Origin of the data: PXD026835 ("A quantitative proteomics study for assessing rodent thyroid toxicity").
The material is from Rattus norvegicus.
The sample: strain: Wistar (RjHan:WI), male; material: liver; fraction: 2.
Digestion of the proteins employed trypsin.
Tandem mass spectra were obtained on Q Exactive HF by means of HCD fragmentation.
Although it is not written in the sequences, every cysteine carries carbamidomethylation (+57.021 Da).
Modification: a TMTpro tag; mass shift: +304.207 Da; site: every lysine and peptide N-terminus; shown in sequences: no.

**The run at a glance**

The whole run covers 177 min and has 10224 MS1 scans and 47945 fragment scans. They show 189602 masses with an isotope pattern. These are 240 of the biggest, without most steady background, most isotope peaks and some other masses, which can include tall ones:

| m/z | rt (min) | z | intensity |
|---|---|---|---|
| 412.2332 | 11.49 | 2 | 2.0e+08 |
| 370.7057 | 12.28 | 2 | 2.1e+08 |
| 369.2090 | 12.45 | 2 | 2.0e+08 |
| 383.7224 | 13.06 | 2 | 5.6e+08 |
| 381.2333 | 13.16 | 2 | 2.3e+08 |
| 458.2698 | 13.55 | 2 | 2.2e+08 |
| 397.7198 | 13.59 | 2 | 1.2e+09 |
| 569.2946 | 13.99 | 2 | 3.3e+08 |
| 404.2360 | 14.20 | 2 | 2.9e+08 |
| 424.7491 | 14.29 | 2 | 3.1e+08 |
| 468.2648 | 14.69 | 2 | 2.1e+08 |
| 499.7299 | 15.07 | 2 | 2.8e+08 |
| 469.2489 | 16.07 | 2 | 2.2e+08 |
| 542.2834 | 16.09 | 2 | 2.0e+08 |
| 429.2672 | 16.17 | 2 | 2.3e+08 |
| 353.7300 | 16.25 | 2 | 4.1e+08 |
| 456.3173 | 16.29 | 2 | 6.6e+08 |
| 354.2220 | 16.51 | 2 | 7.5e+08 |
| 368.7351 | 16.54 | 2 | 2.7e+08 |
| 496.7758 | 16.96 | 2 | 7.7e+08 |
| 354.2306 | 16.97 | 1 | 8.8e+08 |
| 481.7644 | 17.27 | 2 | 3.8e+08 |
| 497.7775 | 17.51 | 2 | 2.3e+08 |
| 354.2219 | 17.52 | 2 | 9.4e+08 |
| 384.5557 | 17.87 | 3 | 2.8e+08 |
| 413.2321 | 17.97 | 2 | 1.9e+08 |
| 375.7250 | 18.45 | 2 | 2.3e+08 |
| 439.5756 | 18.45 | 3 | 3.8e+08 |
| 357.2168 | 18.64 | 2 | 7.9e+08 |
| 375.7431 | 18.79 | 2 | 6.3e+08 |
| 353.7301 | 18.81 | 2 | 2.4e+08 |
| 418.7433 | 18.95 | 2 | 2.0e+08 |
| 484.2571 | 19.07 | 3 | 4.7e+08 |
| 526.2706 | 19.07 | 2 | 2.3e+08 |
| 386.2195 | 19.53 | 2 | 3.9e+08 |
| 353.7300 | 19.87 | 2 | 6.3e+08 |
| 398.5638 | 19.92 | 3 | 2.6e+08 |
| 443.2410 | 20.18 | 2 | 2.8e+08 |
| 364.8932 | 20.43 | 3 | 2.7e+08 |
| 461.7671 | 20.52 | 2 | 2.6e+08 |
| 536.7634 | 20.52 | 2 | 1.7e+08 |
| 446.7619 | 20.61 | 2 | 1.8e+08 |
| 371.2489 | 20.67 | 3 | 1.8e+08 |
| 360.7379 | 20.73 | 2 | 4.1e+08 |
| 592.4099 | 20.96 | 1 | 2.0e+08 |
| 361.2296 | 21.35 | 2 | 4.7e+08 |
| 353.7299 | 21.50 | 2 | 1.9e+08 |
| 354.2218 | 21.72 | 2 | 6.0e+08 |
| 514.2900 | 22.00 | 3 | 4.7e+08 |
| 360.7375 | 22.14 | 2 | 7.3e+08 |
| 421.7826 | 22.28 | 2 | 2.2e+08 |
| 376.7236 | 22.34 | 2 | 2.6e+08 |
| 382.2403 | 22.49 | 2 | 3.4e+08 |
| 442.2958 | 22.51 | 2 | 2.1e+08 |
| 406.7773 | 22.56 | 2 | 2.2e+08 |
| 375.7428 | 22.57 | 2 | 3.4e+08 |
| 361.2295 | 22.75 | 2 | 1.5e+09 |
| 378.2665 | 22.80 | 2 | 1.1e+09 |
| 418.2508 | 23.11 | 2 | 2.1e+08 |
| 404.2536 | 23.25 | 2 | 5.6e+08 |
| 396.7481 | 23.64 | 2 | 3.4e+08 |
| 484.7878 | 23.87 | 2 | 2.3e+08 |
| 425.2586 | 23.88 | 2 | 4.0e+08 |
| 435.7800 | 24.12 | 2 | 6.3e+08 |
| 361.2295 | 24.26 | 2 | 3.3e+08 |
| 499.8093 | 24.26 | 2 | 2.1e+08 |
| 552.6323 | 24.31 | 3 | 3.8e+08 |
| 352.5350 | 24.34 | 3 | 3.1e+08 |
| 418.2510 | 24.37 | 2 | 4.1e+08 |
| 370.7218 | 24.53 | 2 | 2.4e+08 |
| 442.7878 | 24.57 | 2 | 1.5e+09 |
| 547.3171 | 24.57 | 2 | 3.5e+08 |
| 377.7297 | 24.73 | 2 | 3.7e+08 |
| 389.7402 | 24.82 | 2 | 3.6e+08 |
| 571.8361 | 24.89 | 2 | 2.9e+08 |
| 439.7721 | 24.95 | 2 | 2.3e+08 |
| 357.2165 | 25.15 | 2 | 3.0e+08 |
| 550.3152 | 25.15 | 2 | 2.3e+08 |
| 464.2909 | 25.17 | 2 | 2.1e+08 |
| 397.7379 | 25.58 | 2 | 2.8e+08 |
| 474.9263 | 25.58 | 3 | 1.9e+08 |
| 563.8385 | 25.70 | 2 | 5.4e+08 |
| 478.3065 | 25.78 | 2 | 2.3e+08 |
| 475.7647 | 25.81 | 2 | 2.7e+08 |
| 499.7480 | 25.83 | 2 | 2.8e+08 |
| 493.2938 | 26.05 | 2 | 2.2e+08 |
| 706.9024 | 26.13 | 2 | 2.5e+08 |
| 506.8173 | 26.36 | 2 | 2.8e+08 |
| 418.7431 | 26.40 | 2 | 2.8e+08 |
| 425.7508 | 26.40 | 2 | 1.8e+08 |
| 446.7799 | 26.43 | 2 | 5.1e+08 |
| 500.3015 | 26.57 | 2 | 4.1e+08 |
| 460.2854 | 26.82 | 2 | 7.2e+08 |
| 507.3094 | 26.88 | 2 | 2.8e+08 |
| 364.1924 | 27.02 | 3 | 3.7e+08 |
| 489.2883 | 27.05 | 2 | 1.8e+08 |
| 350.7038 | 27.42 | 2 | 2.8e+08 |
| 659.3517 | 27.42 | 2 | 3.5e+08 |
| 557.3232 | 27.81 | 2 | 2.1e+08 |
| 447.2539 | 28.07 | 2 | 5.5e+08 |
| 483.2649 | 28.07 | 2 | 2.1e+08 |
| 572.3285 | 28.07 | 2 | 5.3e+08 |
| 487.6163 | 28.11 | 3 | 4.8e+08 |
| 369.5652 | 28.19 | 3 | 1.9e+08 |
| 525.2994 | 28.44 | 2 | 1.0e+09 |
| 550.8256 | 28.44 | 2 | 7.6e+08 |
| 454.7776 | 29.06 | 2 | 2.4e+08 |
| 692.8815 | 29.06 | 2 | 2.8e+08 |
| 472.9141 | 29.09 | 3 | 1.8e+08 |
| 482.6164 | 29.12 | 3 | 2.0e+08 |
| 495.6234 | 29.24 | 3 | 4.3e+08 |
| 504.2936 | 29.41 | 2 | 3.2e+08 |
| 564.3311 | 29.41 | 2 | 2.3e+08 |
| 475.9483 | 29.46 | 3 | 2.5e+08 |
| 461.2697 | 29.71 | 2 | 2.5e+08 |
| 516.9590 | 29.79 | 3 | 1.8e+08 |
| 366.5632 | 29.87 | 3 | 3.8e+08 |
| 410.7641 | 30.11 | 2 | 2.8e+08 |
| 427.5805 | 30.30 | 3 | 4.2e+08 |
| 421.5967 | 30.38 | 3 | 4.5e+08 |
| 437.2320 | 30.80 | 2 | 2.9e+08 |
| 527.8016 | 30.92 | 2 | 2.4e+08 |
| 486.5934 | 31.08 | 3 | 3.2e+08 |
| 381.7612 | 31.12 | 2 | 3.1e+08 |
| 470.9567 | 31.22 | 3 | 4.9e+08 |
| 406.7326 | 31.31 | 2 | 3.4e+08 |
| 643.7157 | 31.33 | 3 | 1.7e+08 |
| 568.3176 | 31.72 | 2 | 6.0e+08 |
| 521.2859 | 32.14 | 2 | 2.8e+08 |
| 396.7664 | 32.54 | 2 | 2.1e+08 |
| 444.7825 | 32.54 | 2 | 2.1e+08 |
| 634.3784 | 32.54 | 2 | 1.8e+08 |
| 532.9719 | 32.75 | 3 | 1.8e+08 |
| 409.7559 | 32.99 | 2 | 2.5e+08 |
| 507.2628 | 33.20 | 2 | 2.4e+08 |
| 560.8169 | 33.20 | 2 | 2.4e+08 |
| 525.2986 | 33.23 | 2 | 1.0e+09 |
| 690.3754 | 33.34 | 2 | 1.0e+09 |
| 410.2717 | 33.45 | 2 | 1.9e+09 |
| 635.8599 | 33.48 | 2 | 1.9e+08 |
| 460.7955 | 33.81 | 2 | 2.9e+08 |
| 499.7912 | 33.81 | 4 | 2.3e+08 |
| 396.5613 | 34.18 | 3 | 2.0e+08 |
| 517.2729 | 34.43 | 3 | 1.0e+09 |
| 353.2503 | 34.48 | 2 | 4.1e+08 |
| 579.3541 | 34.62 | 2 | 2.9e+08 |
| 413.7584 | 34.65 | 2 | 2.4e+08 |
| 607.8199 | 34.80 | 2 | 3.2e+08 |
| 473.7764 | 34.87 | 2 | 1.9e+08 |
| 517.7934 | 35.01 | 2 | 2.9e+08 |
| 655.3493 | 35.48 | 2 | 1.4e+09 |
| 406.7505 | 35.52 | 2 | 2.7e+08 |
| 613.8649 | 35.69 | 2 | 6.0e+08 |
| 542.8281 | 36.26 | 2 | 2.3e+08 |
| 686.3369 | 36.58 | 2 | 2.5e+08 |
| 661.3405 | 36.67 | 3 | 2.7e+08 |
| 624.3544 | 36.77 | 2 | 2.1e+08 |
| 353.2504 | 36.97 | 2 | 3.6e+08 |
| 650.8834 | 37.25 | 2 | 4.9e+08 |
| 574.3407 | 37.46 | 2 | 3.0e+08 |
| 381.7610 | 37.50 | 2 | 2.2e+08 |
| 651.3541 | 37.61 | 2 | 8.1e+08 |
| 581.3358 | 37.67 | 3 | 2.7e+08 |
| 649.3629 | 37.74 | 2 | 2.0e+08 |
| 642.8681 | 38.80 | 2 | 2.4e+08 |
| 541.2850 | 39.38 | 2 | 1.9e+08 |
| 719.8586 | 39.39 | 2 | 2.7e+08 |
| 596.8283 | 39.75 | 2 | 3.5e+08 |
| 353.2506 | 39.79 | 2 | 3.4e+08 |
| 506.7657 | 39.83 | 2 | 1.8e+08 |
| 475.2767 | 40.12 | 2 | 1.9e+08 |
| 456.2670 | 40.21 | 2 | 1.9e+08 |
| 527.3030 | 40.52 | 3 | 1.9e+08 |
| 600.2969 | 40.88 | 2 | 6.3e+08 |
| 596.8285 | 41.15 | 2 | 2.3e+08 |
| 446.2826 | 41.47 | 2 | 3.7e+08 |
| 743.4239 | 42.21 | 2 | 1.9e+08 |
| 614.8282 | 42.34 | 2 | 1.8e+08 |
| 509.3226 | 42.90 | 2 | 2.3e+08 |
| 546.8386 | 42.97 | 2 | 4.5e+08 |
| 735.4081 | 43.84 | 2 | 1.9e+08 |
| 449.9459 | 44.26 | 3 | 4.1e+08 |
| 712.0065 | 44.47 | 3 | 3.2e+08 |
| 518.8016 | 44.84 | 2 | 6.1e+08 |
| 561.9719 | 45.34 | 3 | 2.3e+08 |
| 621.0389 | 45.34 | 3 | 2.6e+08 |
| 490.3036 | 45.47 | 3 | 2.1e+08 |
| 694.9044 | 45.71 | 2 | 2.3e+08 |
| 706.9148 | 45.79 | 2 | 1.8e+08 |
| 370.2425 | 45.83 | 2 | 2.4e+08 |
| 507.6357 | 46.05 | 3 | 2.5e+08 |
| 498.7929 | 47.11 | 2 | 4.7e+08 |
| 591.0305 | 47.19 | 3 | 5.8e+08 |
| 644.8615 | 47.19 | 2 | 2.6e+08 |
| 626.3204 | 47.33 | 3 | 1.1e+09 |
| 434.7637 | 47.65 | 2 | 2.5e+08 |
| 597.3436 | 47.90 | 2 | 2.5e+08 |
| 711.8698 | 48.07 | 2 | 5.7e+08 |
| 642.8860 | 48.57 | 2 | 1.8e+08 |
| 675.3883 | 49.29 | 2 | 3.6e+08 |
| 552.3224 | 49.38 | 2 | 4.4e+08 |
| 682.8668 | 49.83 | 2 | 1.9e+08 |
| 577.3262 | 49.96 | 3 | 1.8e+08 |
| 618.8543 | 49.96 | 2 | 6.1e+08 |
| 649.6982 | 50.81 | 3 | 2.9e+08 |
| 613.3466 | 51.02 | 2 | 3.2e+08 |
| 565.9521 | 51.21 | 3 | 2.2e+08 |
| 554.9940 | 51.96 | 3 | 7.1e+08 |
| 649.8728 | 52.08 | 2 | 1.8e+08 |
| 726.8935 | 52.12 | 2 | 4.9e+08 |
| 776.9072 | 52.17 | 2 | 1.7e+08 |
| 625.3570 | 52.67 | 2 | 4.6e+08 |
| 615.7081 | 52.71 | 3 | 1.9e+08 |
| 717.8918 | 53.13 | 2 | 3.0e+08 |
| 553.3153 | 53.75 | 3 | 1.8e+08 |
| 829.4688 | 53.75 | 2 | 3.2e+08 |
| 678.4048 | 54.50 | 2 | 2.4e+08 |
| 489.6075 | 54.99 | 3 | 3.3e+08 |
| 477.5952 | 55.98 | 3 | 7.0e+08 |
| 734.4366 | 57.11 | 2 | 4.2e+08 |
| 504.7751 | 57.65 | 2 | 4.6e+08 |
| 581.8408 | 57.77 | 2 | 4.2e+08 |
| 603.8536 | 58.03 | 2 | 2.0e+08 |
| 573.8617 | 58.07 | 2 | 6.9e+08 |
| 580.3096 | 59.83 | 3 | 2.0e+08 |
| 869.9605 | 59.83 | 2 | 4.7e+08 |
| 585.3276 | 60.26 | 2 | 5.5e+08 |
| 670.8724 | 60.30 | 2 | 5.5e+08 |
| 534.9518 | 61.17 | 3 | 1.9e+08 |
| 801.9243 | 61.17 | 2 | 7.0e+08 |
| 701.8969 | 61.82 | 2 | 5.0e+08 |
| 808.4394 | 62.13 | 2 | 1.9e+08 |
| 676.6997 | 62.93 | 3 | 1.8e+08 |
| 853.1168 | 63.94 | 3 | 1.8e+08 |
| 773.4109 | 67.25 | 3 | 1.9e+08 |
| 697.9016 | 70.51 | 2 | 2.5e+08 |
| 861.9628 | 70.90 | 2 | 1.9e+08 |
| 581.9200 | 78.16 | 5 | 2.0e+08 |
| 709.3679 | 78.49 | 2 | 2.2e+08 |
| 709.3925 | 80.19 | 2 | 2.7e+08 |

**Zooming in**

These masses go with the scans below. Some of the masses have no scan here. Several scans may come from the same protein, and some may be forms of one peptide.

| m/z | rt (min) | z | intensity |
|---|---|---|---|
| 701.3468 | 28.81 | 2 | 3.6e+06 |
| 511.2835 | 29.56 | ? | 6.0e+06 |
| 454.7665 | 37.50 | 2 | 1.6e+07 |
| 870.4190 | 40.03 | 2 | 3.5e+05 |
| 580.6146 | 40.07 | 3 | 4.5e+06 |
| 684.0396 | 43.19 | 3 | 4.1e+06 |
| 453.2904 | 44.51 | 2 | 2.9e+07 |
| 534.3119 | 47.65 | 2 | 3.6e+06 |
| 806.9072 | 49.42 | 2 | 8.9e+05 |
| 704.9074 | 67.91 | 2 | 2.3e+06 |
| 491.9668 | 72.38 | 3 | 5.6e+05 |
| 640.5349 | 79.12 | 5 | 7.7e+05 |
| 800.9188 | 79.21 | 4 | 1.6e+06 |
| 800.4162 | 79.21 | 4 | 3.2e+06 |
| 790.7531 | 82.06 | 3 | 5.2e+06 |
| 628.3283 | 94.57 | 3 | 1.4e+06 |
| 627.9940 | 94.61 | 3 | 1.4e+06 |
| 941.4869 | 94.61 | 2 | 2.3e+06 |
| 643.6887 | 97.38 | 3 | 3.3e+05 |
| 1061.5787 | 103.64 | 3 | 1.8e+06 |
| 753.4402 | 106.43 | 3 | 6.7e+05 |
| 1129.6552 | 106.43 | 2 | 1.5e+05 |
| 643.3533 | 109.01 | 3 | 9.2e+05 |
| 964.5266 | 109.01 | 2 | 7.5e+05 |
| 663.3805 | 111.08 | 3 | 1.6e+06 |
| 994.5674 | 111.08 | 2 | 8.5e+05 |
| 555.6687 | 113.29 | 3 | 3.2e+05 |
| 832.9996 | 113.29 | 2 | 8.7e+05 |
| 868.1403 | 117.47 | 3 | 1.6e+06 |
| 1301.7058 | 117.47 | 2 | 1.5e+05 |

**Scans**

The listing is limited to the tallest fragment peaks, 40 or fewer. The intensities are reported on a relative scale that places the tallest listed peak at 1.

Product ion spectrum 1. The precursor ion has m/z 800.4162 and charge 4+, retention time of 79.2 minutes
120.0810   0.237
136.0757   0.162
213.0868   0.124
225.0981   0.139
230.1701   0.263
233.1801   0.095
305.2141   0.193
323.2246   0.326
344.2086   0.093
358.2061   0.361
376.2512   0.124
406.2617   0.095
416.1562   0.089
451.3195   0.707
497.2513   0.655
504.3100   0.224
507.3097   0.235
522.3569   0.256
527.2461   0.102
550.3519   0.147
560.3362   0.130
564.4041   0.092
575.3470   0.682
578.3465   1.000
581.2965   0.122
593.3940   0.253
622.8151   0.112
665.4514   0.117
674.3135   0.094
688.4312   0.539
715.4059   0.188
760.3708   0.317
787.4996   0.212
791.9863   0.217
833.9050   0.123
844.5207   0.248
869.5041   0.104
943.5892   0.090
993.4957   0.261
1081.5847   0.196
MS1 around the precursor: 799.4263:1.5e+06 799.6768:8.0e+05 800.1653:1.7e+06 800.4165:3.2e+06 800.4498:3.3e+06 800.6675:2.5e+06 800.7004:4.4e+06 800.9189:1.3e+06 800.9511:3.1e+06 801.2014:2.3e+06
Fragment ions: 120.0810 F immonium; 136.0757 Y immonium; 213.0868 internal DP; 225.0981 internal HS; 305.2141 whole tag; 358.2061 b4²⁺; 406.2617 b1; 416.1562 internal HYD; 451.3195 y1; 497.2513 b6²⁺; 507.3097 b2; 522.3569 y2; 527.2461 internal PATQE; 550.3519 a3; 560.3362 b3-H2O; 578.3465 b3; 581.2965 b8²⁺; 593.3940 y3; 622.8151 b9-H2O²⁺; 674.3135 internal PATQEF; 715.4059 b4; 760.3708 b11²⁺; 833.9050 b12²⁺; 869.5041 y5; 993.4957 b6; 1081.5847 y7
Proposed sequence: TTAHYDPATQEFILHSPDFEAAK isolated at M+1 (99%)
Source protein: Peroxisomal acyl-coenzyme A oxidase 3 (Acox3, Q63448)

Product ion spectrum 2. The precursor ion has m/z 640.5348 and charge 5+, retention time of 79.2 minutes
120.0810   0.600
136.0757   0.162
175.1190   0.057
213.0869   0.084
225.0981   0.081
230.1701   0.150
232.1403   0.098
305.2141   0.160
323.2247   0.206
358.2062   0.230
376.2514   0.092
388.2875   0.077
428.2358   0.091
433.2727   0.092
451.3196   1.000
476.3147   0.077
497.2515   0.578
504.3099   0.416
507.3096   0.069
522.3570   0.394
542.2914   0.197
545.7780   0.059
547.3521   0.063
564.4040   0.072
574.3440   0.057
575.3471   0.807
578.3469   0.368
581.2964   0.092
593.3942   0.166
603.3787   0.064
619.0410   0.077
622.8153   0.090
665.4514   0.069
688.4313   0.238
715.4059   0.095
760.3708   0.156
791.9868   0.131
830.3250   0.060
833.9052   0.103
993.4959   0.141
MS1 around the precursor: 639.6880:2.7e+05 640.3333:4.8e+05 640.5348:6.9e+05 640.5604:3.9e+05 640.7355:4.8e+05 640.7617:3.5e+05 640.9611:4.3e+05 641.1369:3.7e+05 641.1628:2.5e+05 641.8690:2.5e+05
Fragment ions: 120.0810 F immonium; 136.0757 Y immonium; 213.0869 internal DP; 225.0981 internal HS; 305.2141 whole tag; 358.2062 b4²⁺; 451.3196 y1; 497.2515 b6²⁺; 507.3096 b2; 522.3570 y2; 545.7780 b7²⁺; 578.3469 b3; 581.2964 b8²⁺; 593.3942 y3; 622.8153 b9-H2O²⁺; 715.4059 b4; 760.3708 b11²⁺; 833.9052 b12²⁺; 993.4959 b6
Proposed sequence: TTAHYDPATQEFILHSPDFEAAK isolated at M+1 (99%)
Source protein: Peroxisomal acyl-coenzyme A oxidase 3 (Acox3, Q63448)

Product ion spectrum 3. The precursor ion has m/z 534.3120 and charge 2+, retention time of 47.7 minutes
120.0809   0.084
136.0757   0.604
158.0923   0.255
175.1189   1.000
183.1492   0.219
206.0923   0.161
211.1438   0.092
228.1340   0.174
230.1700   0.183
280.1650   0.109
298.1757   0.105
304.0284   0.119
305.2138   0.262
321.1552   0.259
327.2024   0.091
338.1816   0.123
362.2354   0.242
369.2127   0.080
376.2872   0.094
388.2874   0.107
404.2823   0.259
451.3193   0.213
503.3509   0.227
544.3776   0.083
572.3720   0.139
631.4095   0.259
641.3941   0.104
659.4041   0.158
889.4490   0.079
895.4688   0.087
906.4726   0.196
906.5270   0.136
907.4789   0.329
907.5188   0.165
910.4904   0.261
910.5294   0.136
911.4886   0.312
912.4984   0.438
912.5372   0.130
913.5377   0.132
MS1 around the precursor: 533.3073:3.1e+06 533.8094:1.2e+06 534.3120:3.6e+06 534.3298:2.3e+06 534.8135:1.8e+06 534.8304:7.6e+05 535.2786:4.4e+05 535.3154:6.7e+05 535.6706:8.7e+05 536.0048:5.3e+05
Fragment ions: 136.0757 Y immonium; 158.0923 y1-NH3; 175.1189 y1; 280.1650 internal PLS-H2O; 298.1757 internal PLS; 305.2138 whole tag; 321.1552 y2-NH3; 338.1816 y2; 362.2354 b1; 369.2127 internal PLSA; 544.3776 a3; 572.3720 b3; 631.4095 a4; 641.3941 b4-H2O; 659.4041 b4
Proposed sequence: GPLSAYR (99%)
Source protein: Peroxisomal acyl-coenzyme A oxidase 3 (Acox3, Q63448)

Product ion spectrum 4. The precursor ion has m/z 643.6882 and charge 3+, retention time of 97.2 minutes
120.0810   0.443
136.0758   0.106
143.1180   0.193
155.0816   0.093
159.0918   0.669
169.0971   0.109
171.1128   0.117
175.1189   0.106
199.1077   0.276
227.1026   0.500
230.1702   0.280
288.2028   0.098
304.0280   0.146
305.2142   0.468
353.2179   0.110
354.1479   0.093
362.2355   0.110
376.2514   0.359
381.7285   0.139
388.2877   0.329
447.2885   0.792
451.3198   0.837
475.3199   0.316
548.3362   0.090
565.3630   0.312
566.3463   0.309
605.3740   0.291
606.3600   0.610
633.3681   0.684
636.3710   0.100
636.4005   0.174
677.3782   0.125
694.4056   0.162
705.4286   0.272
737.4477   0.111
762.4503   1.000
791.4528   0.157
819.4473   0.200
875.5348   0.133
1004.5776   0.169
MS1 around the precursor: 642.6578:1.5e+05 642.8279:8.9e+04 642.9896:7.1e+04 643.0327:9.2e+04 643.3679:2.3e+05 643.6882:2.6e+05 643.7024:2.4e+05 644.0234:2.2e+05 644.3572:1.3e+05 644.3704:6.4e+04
Fragment ions: 120.0810 F immonium; 159.0918 W immonium; 199.1077 internal PE-CO; 227.1026 internal PE; 305.2142 whole tag; 376.2514 b1; 447.2885 b2; 451.3198 y1; 548.3362 y2-NH3; 565.3630 y2; 605.3740 a3; 633.3681 b3; 636.4005 y3; 737.4477 y4; 791.4528 a4; 819.4473 b4
Proposed sequence: AAWWPEFTANK (99%)
Source protein: Peroxisomal acyl-coenzyme A oxidase 3 (Acox3, Q63448)
Probable co-eluting peptide: GLMVGIEMVQDK (3+, m/z 643.37): 475.3199 b2; 566.3463 y2; 606.3600 b3; 694.4056 y3; 705.4286 b4; 762.4503 b5; 875.5348 b6; 1004.5776 b7

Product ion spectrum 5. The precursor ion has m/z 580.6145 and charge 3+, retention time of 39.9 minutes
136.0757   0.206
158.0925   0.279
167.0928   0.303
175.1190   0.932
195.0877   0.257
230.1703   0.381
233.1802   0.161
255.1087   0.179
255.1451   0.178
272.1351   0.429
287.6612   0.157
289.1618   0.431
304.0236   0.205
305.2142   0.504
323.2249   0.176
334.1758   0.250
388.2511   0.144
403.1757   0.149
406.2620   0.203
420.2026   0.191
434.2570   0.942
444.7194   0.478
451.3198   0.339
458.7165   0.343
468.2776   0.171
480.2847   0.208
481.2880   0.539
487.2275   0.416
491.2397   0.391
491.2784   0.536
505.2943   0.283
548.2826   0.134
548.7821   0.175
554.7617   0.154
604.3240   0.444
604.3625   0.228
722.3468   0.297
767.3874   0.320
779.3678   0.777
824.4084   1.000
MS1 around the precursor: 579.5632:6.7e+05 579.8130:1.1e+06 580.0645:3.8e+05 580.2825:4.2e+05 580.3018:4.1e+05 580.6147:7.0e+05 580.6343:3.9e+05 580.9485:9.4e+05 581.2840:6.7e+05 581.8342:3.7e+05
Fragment ions: 136.0757 Y immonium; 158.0925 y1-NH3; 167.0928 internal GH-CO; 175.1190 y1; 195.0877 internal GH; 272.1351 y2-NH3; 289.1618 y2; 305.2142 whole tag; 334.1758 internal GYL; 403.1757 y3-NH3; 406.2620 a1; 420.2026 y3; 434.2570 b1; 458.7165 b6²⁺; 487.2275 b7²⁺; 491.2397 y4; 505.2943 b2; 604.3240 y5; 722.3468 b4; 767.3874 y6; 779.3678 b5; 824.4084 y7
Proposed sequence: EACGGHGYLAMNR (99%)
Source protein: a variant or close relative of Peroxisomal acyl-coenzyme A oxidase 3 (Acox3, Q63448)

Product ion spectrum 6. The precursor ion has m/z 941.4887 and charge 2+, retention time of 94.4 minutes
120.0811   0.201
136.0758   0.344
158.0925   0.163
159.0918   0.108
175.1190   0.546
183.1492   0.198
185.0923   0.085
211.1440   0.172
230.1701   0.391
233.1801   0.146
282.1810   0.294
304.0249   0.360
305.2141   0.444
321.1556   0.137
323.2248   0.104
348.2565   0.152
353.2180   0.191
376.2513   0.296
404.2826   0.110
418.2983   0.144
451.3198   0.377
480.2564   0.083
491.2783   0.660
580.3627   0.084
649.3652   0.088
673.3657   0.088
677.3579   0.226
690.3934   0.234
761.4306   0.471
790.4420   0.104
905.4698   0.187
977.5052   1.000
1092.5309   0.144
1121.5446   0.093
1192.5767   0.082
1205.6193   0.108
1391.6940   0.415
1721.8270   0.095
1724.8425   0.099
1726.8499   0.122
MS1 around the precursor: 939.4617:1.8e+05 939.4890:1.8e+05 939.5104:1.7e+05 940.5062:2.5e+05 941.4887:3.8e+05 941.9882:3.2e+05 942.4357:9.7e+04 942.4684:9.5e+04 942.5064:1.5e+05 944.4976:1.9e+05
Fragment ions: 136.0758 Y immonium; 158.0925 y1-NH3; 159.0918 W immonium; 175.1190 y1; 183.1492 internal PL-CO; 211.1440 internal PL; 282.1810 internal APL; 305.2141 whole tag; 321.1556 y2-NH3; 348.2565 a1; 353.2180 internal APLA; 376.2513 b1; 480.2564 y4; 491.2783 b2; 649.3652 a3; 673.3657 y6-NH3; 677.3579 b3; 690.3934 y6; 761.4306 y7; 790.4420 b4; 905.4698 b5; 977.5052 y9; 1092.5309 y10; 1121.5446 b7; 1192.5767 b8; 1205.6193 y11; 1391.6940 y12
Proposed sequence: ADWLDSEAPLAAYR (99%)
Source protein: Peroxisomal acyl-coenzyme A oxidase 3 (Acox3, Q63448)

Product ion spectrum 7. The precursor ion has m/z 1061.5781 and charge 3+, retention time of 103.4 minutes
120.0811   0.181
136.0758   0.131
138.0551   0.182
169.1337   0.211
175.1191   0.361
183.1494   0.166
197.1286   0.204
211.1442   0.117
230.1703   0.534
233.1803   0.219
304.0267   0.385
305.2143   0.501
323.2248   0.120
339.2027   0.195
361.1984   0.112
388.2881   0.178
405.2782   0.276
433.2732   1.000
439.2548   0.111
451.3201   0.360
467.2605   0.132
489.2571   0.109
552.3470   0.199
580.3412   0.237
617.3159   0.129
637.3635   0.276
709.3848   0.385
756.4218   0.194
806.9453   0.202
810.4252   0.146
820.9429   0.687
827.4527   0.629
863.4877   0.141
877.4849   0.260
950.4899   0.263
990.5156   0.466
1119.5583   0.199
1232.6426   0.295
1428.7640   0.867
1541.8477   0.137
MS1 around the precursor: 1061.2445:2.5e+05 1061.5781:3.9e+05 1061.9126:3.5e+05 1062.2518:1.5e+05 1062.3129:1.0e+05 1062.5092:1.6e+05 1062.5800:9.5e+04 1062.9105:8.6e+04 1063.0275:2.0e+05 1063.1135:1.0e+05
Fragment ions: 120.0811 F immonium; 136.0758 Y immonium; 169.1337 internal PV-CO; 175.1191 y1; 183.1494 internal IP-CO; 197.1286 internal PV; 211.1442 internal IP; 305.2143 whole tag; 339.2027 internal PLQ; 361.1984 y2; 405.2782 a1; 433.2732 b1; 439.2548 internal EIPV; 467.2605 internal PLQQ; 489.2571 y3; 552.3470 a2; 580.3412 b2; 617.3159 y4; 637.3635 b3; 756.4218 b8²⁺; 810.4252 y6-NH3; 820.9429 b9²⁺; 827.4527 y6; 877.4849 b10²⁺; 950.4899 b6; 990.5156 y7; 1119.5583 y8; 1232.6426 y9; 1428.7640 y11; 1541.8477 y12
Proposed sequence: QFGPTDKEEIPVLEYPLQQWR isolated at M+1 (99%)
Source protein: Peroxisomal acyl-coenzyme A oxidase 3 (Acox3, Q63448)

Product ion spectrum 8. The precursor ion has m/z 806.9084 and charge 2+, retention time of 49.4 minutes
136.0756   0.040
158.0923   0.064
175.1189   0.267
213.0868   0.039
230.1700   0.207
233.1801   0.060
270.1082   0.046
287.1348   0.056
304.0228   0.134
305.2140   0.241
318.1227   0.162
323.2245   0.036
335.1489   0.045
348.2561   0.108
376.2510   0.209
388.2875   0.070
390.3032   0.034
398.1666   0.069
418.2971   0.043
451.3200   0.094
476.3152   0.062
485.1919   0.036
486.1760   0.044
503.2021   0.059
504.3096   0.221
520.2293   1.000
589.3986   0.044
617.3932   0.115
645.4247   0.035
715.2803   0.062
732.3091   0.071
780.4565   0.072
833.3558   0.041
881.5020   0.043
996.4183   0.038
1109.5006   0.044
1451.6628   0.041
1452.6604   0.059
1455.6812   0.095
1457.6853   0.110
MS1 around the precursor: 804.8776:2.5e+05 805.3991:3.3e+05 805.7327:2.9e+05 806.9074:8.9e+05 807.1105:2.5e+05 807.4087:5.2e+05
Fragment ions: 136.0756 Y immonium; 158.0923 y1-NH3; 175.1189 y1; 213.0868 internal PD; 270.1082 internal PDG; 305.2140 whole tag; 318.1227 y2-NH3; 335.1489 y2; 348.2561 a1; 376.2510 b1; 398.1666 internal PDGQ; 476.3152 a2; 503.2021 y4-NH3; 504.3096 b2; 520.2293 y4; 589.3986 a3; 617.3932 b3; 715.2803 y6-NH3; 732.3091 y6; 780.4565 b4; 833.3558 y7; 881.5020 b5; 996.4183 y8; 1109.5006 y9
Proposed sequence: AQLYTPDGQCR (99%)
Source protein: Peroxisomal acyl-coenzyme A oxidase 3 (Acox3, Q63448)

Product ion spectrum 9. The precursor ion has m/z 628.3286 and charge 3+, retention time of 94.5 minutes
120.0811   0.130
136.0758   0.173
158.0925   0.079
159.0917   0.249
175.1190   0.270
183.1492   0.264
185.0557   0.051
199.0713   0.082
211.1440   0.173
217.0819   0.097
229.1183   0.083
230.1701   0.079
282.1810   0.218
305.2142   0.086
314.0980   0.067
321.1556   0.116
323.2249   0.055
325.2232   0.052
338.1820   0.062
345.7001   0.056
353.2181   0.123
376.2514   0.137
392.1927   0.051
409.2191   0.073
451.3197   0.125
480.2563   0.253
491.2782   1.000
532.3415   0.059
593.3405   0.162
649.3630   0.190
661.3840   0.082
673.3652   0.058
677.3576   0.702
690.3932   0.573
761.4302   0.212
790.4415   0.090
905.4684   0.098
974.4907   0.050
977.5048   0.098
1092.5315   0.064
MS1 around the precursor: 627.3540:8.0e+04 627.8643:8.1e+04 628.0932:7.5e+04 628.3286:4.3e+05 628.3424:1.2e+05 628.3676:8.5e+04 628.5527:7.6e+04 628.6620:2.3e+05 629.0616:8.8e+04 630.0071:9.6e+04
Fragment ions: 136.0758 Y immonium; 158.0925 y1-NH3; 159.0917 W immonium; 175.1190 y1; 183.1492 internal PL-CO; 199.0713 internal SE-H2O; 211.1440 internal PL; 217.0819 internal SE; 229.1183 internal LD; 282.1810 internal APL; 305.2142 whole tag; 321.1556 y2-NH3; 338.1820 y2; 345.7001 y6²⁺; 353.2181 internal APLA; 376.2514 b1; 392.1927 y3-NH3; 409.2191 y3; 480.2563 y4; 491.2782 b2; 593.3405 y5; 649.3630 a3; 673.3652 y6-NH3; 677.3576 b3; 690.3932 y6; 761.4302 y7; 790.4415 b4; 905.4684 b5; 974.4907 b6-H2O; 977.5048 y9; 1092.5315 y10
Proposed sequence: ADWLDSEAPLAAYR isolated at M+1 (99%)
Source protein: Peroxisomal acyl-coenzyme A oxidase 3 (Acox3, Q63448)

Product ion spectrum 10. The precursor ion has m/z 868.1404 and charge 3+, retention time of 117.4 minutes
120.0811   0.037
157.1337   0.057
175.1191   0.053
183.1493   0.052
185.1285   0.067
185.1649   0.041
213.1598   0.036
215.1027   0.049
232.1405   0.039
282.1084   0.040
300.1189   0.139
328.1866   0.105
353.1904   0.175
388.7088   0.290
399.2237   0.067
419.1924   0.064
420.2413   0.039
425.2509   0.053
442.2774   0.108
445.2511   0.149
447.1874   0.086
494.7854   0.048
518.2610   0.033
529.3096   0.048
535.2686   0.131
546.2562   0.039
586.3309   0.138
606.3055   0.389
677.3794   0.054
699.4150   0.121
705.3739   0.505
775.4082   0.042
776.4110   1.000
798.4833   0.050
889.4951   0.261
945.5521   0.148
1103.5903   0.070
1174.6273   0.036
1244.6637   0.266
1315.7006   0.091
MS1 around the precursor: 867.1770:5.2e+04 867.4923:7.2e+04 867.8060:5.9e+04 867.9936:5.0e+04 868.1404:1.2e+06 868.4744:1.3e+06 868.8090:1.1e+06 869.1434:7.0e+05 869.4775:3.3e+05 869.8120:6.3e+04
Fragment ions: 120.0811 F immonium; 157.1337 internal AL-CO; 175.1191 y1; 185.1285 internal AL; 185.1649 internal LV-CO; 213.1598 internal LV; 215.1027 internal VD; 232.1405 y2; 282.1084 internal PSD-H2O; 300.1189 internal PSD; 328.1866 internal LVD; 399.2237 internal ALVD; 420.2413 b1; 425.2509 y4-NH3; 442.2774 y4; 447.1874 internal PSDF; 529.3096 y5; 535.2686 b2; 546.2562 internal PSDFV; 586.3309 y6; 606.3055 b3; 677.3794 a4; 699.4150 y7; 705.3739 b4; 776.4110 b5; 798.4833 y8; 889.4951 b6; 945.5521 y9; 1103.5903 b8; 1174.6273 b9; 1244.6637 y12; 1315.7006 y13
Proposed sequence: DDAVALVDAIAPSDFVLGSPIGR (99%)
Source protein: Peroxisomal acyl-coenzyme A oxidase 3 (Acox3, Q63448)

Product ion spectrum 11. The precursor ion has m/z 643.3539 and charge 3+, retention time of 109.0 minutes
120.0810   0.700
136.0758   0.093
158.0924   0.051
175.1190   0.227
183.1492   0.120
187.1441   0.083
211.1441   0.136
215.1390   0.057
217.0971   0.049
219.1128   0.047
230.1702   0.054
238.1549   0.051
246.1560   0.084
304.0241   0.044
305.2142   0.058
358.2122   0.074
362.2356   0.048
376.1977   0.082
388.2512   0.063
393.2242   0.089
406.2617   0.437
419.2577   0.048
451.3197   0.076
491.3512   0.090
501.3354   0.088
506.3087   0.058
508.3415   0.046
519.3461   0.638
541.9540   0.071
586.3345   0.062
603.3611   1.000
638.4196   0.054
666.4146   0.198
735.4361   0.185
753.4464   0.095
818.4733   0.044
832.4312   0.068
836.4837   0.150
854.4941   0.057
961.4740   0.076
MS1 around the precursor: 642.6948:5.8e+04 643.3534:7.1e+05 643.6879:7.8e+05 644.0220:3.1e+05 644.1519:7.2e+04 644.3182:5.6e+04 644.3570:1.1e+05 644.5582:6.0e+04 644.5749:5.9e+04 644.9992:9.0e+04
Fragment ions: 120.0810 F immonium; 158.0924 y1-NH3; 175.1190 y1; 183.1492 internal PL-CO; 187.1441 internal TL-CO; 211.1441 internal PL; 215.1390 internal TL; 219.1128 internal FA; 246.1560 y2; 305.2142 whole tag; 358.2122 internal PLF; 376.1977 y3-NH3; 393.2242 y3; 406.2617 b1; 491.3512 a2; 501.3354 b2-H2O; 506.3087 y4; 519.3461 b2; 586.3345 y5-NH3; 603.3611 y5; 638.4196 a3; 666.4146 b3; 735.4361 b4-H2O; 753.4464 b4; 832.4312 y7; 836.4837 b5-H2O; 854.4941 b5; 961.4740 y8
Proposed sequence: TIFSTLENDPLFAR (99%)
Source protein: Peroxisomal acyl-coenzyme A oxidase 3 (Acox3, Q63448)

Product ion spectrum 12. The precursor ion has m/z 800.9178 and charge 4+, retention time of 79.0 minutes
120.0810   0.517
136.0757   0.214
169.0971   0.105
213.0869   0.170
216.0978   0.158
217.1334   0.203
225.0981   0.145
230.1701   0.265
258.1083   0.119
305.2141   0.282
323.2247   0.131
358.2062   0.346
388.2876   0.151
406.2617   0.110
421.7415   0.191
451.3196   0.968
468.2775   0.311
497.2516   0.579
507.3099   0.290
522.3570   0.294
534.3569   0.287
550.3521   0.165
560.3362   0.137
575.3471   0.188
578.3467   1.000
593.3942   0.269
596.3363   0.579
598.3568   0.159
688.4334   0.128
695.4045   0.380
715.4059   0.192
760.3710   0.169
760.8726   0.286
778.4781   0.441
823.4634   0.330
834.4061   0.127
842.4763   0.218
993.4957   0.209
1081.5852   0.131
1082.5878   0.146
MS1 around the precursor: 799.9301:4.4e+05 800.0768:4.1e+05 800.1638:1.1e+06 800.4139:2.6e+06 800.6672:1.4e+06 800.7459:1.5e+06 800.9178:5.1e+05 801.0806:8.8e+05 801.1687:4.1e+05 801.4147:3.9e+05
Fragment ions: 120.0810 F immonium; 136.0757 Y immonium; 169.0971 internal PA; 213.0869 internal DP; 225.0981 internal HS; 258.1083 internal QE; 305.2141 whole tag; 358.2062 b4²⁺; 406.2617 b1; 451.3196 y1; 497.2516 b6²⁺; 507.3099 b2; 522.3570 y2; 550.3521 a3; 560.3362 b3-H2O; 578.3467 b3; 593.3942 y3; 715.4059 b4; 760.3710 b11²⁺; 760.8726 b11²⁺ iso1; 993.4957 b6; 1081.5852 y7; 1082.5878 y7 iso1
Proposed sequence: TTAHYDPATQEFILHSPDFEAAK isolated at M+3 (90%)
Source protein: Peroxisomal acyl-coenzyme A oxidase 3 (Acox3, Q63448)

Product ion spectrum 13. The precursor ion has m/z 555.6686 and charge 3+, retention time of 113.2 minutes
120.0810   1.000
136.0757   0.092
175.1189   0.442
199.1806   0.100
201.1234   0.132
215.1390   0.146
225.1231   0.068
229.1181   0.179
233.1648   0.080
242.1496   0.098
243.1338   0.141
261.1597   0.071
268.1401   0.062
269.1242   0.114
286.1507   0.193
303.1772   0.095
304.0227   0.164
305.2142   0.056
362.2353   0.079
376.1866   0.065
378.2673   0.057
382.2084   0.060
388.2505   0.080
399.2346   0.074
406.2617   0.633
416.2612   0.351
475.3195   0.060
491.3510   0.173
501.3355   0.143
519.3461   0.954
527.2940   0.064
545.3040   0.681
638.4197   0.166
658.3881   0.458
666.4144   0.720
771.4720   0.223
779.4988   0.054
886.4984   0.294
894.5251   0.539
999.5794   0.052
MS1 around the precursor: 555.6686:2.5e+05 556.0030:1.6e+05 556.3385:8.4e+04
Fragment ions: 120.0810 F immonium; 175.1189 y1; 201.1234 internal LD-CO; 215.1390 internal IE-CO; 225.1231 internal IE-H2O; 229.1181 internal LD; 233.1648 internal IF-CO; 242.1496 internal LQ; 243.1338 internal IE; 261.1597 internal IF; 286.1507 y2-NH3; 303.1772 y2; 305.2142 whole tag; 376.1866 internal FLD; 378.2673 a1; 399.2346 y3-NH3; 406.2617 b1; 416.2612 y3; 491.3510 a2; 501.3355 b2-H2O; 519.3461 b2; 527.2940 y4-H2O; 545.3040 y4; 638.4197 a3; 658.3881 y5; 666.4144 b3; 771.4720 y6; 779.4988 b4; 886.4984 y7; 894.5251 b5; 999.5794 y8
Proposed sequence: TIFLDLIELQR (99%)
Source protein: Peroxisomal acyl-coenzyme A oxidase 3 (Acox3, Q63448)

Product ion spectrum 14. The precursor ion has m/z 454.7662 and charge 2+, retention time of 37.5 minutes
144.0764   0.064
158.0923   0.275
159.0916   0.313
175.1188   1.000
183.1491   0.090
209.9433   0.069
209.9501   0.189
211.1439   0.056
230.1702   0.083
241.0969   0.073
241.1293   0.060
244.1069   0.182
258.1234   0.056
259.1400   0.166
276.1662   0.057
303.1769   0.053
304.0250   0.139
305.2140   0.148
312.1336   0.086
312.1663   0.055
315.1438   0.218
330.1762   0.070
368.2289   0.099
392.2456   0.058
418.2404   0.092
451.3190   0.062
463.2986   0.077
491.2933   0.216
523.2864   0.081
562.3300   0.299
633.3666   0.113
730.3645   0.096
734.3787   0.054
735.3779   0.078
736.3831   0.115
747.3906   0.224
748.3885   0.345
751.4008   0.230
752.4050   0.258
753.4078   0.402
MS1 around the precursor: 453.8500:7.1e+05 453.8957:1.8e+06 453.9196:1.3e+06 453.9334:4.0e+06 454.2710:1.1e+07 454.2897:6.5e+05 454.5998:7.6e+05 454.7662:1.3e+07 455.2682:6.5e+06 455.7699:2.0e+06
Fragment ions: nothing assigned
Proposed sequence: none found

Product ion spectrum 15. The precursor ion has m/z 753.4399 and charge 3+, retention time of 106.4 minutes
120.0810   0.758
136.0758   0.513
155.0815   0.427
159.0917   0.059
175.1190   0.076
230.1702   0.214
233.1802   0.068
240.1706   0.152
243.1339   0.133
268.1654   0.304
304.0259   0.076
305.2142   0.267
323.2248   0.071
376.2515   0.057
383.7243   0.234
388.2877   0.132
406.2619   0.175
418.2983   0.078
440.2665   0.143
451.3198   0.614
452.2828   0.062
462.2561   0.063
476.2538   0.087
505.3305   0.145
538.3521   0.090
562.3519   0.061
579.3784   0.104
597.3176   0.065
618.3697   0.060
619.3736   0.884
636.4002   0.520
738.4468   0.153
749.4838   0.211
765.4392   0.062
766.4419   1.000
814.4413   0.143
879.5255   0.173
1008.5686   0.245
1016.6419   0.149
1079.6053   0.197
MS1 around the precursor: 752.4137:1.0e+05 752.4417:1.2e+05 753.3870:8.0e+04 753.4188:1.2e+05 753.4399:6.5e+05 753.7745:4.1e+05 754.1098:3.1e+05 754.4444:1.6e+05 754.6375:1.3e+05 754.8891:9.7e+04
Fragment ions: 120.0810 F immonium; 136.0758 Y immonium; 155.0815 internal PG; 243.1339 internal LE; 268.1654 internal PGI; 305.2142 whole tag; 406.2619 b1; 451.3198 y1; 505.3305 b2; 562.3519 y2-NH3; 579.3784 y2; 619.3736 b3; 636.4002 y3; 738.4468 a4; 749.4838 y4; 766.4419 b4; 879.5255 b5; 1008.5686 b6; 1016.6419 y7; 1079.6053 b7
Proposed sequence: TVNFLEAYPGILGQK (99%)
Source protein: Peroxisomal acyl-coenzyme A oxidase 3 (Acox3, Q63448)

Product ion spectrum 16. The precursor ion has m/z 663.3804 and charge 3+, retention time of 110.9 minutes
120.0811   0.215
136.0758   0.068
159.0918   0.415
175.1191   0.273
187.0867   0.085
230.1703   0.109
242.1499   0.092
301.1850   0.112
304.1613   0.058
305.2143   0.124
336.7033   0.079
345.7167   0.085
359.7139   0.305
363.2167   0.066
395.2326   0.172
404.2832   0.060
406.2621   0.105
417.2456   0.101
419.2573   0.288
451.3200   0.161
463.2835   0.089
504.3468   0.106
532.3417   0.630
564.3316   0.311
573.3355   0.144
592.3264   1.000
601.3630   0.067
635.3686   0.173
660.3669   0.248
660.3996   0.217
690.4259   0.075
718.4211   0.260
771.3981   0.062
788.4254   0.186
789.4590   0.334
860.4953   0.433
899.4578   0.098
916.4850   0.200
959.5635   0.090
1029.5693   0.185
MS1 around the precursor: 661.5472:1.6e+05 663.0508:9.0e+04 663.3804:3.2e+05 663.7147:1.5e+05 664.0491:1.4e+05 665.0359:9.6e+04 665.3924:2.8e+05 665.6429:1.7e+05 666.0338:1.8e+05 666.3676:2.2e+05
Fragment ions: 159.0918 W immonium; 175.1191 y1; 242.1499 internal LQ; 304.1613 y2; 305.2143 whole tag; 417.2456 y3; 419.2573 b1; 504.3468 a2; 532.3417 b2; 573.3355 y5; 660.3669 y6; 690.4259 a3; 718.4211 b3; 771.3981 y7-NH3; 788.4254 y7; 789.4590 b4; 860.4953 b5; 899.4578 y8-NH3; 916.4850 y8; 959.5635 b6; 1029.5693 y9
Proposed sequence: NLWAAVLQQSGVLER (99%)
Source protein: Peroxisomal acyl-coenzyme A oxidase 3 (Acox3, Q63448)

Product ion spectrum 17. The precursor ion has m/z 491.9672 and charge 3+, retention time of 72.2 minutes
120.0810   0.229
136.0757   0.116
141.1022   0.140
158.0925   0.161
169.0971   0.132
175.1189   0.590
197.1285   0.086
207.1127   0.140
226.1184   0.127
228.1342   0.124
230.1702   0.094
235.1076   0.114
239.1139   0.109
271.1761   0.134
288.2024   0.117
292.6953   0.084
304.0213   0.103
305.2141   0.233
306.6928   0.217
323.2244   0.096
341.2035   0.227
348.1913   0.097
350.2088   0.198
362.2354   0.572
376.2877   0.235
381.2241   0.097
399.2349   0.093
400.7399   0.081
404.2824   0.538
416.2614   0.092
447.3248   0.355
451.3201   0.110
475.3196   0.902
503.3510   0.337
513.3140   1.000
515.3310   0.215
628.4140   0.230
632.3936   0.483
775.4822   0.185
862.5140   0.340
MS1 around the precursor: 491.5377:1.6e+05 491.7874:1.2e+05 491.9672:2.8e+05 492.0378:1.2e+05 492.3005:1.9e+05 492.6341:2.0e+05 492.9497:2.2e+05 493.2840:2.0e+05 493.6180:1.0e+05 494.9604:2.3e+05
Fragment ions: 120.0810 F immonium; 158.0925 y1-NH3; 175.1189 y1; 207.1127 internal SF-CO; 228.1342 internal VQ; 235.1076 internal SF; 271.1761 y2-NH3; 288.2024 y2; 305.2141 whole tag; 306.6928 b3²⁺; 341.2035 b4-H2O²⁺; 348.1913 internal SFL; 350.2088 b4²⁺; 362.2354 b1; 399.2349 y3-NH3; 416.2614 y3; 447.3248 a2; 475.3196 b2; 515.3310 y4; 628.4140 y5; 775.4822 y6; 862.5140 y7
Proposed sequence: GLHSFLVQIR (99%)
Source protein: Peroxisomal acyl-coenzyme A oxidase 3 (Acox3, Q63448)

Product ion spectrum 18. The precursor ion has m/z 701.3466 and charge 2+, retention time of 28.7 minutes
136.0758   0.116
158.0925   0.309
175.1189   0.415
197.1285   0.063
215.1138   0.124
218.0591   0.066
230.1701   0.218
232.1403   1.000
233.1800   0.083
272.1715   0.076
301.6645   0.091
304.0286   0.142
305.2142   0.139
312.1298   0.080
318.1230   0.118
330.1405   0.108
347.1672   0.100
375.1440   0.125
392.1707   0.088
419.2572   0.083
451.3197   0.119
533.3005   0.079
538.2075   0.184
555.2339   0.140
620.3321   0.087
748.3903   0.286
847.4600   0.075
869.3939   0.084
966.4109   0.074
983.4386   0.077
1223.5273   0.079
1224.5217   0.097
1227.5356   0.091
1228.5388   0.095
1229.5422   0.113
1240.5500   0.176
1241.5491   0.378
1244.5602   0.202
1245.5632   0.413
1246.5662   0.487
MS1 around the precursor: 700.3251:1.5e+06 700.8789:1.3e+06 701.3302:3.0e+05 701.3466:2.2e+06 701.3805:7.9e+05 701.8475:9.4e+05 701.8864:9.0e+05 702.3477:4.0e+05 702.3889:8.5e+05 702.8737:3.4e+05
Fragment ions: 136.0758 Y immonium; 158.0925 y1-NH3; 175.1189 y1; 305.2142 whole tag; 312.1298 internal NSQ-H2O; 318.1230 y2-NH3; 330.1405 internal NSQ; 375.1440 y3-NH3; 392.1707 y3; 419.2572 b1; 533.3005 b2; 538.2075 y4-NH3; 555.2339 y4; 620.3321 b3; 748.3903 b4; 847.4600 b5; 869.3939 y7; 966.4109 y8-NH3; 983.4386 y8
Proposed sequence: NNSQVYGCR (99%)
Source protein: Peroxisomal acyl-coenzyme A oxidase 3 (Acox3, Q63448)

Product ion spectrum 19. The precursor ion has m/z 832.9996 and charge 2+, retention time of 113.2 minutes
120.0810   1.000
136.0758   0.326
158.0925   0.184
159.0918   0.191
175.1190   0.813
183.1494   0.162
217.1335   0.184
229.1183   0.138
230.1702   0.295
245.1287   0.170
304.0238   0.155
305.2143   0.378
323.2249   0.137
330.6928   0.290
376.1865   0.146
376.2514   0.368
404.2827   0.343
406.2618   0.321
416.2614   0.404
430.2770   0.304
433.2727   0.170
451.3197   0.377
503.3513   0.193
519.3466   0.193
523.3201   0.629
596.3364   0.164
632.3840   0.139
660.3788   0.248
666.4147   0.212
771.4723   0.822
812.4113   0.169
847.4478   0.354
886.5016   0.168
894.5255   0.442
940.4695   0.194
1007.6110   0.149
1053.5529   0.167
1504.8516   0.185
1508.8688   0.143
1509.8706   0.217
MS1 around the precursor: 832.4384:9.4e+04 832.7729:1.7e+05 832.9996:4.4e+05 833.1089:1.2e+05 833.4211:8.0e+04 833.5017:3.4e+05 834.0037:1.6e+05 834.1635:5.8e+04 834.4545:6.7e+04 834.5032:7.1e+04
The same neutral mass as scan 13, in a different charge state and at about the same time. The peaks in common include that scan's b1, b2, b3, b5, y1, y3, y6 and y7.
Fragment ions: 120.0810 F immonium; 158.0925 y1-NH3; 175.1190 y1; 229.1183 internal LD; 305.2143 whole tag; 376.1865 internal FLD; 406.2618 b1; 416.2614 y3; 519.3466 b2; 666.4147 b3; 771.4723 y6; 886.5016 y7; 894.5255 b5; 1007.6110 b6
Proposed sequence: TIFLDLIELQR (99%)
Source protein: Peroxisomal acyl-coenzyme A oxidase 3 (Acox3, Q63448)

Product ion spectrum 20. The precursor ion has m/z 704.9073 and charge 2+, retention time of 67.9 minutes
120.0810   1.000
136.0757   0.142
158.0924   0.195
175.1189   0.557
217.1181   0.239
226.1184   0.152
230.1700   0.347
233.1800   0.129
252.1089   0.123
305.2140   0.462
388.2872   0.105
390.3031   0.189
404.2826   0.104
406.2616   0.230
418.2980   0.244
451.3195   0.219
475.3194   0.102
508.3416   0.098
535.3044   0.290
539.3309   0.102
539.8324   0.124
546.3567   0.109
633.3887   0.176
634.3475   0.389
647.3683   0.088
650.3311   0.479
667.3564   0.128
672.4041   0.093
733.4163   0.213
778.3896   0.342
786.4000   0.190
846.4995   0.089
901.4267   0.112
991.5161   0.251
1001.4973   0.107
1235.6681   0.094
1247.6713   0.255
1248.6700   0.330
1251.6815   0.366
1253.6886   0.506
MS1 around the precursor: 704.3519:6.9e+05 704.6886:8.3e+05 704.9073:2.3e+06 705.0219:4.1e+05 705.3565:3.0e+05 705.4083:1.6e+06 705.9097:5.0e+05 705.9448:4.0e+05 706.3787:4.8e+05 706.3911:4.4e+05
Fragment ions: 158.0924 y1-NH3; 175.1189 y1; 305.2140 whole tag; 390.3031 a1; 418.2980 b1; 475.3194 b2; 546.3567 b3; 633.3887 b4; 991.5161 y11
Proposed sequence: LGASLGSLSSGR (90%)
Source protein: Peroxisomal acyl-coenzyme A oxidase 3 (Acox3, Q63448)

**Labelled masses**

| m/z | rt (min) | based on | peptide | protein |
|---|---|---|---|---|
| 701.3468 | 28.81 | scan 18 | NNSQVYGCR | Acox3 |
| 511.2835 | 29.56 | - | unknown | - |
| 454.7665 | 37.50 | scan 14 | unknown | - |
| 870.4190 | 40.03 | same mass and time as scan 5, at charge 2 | EACGGHGYLAMNR | a variant or close relative of Acox3 |
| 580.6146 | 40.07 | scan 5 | EACGGHGYLAMNR | a variant or close relative of Acox3 |
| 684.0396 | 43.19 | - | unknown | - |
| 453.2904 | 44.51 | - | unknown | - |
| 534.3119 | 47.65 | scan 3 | GPLSAYR | Acox3 |
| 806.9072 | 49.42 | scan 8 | AQLYTPDGQCR | Acox3 |
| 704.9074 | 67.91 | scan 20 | LGASLGSLSSGR | Acox3 |
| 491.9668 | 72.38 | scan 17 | GLHSFLVQIR | Acox3 |
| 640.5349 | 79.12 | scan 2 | TTAHYDPATQEFILHSPDFEAAK isolated at M+1 | Acox3 |
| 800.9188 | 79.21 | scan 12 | TTAHYDPATQEFILHSPDFEAAK isolated at M+3 | Acox3 |
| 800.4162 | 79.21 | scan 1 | TTAHYDPATQEFILHSPDFEAAK isolated at M+1 | Acox3 |
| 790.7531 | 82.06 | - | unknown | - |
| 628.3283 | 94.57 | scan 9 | ADWLDSEAPLAAYR isolated at M+1 | Acox3 |
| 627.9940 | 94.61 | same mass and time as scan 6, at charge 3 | ADWLDSEAPLAAYR | Acox3 |
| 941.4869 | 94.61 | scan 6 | ADWLDSEAPLAAYR | Acox3 |
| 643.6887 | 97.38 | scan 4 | AAWWPEFTANK | Acox3 |
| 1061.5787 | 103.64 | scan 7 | QFGPTDKEEIPVLEYPLQQWR isolated at M+1 | Acox3 |
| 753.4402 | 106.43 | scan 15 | TVNFLEAYPGILGQK | Acox3 |
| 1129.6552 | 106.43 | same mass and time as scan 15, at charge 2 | TVNFLEAYPGILGQK | Acox3 |
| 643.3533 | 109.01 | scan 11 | TIFSTLENDPLFAR | Acox3 |
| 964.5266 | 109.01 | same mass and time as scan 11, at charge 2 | TIFSTLENDPLFAR | Acox3 |
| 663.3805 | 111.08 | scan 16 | NLWAAVLQQSGVLER | Acox3 |
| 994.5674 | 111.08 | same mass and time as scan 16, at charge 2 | NLWAAVLQQSGVLER | Acox3 |
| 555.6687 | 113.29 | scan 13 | TIFLDLIELQR | Acox3 |
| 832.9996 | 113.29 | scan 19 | TIFLDLIELQR | Acox3 |
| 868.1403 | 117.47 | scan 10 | DDAVALVDAIAPSDFVLGSPIGR | Acox3 |
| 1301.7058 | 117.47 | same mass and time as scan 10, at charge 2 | DDAVALVDAIAPSDFVLGSPIGR | Acox3 |

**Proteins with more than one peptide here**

- Scans 1, 2, 3, 4, 5, 6, 7, 8, 9, 10, 11, 12, 13, 15, 16, 17, 18, 19 and 20: 15 peptides of Peroxisomal acyl-coenzyme A oxidase 3 (Acox3, Q63448) or of its close relatives.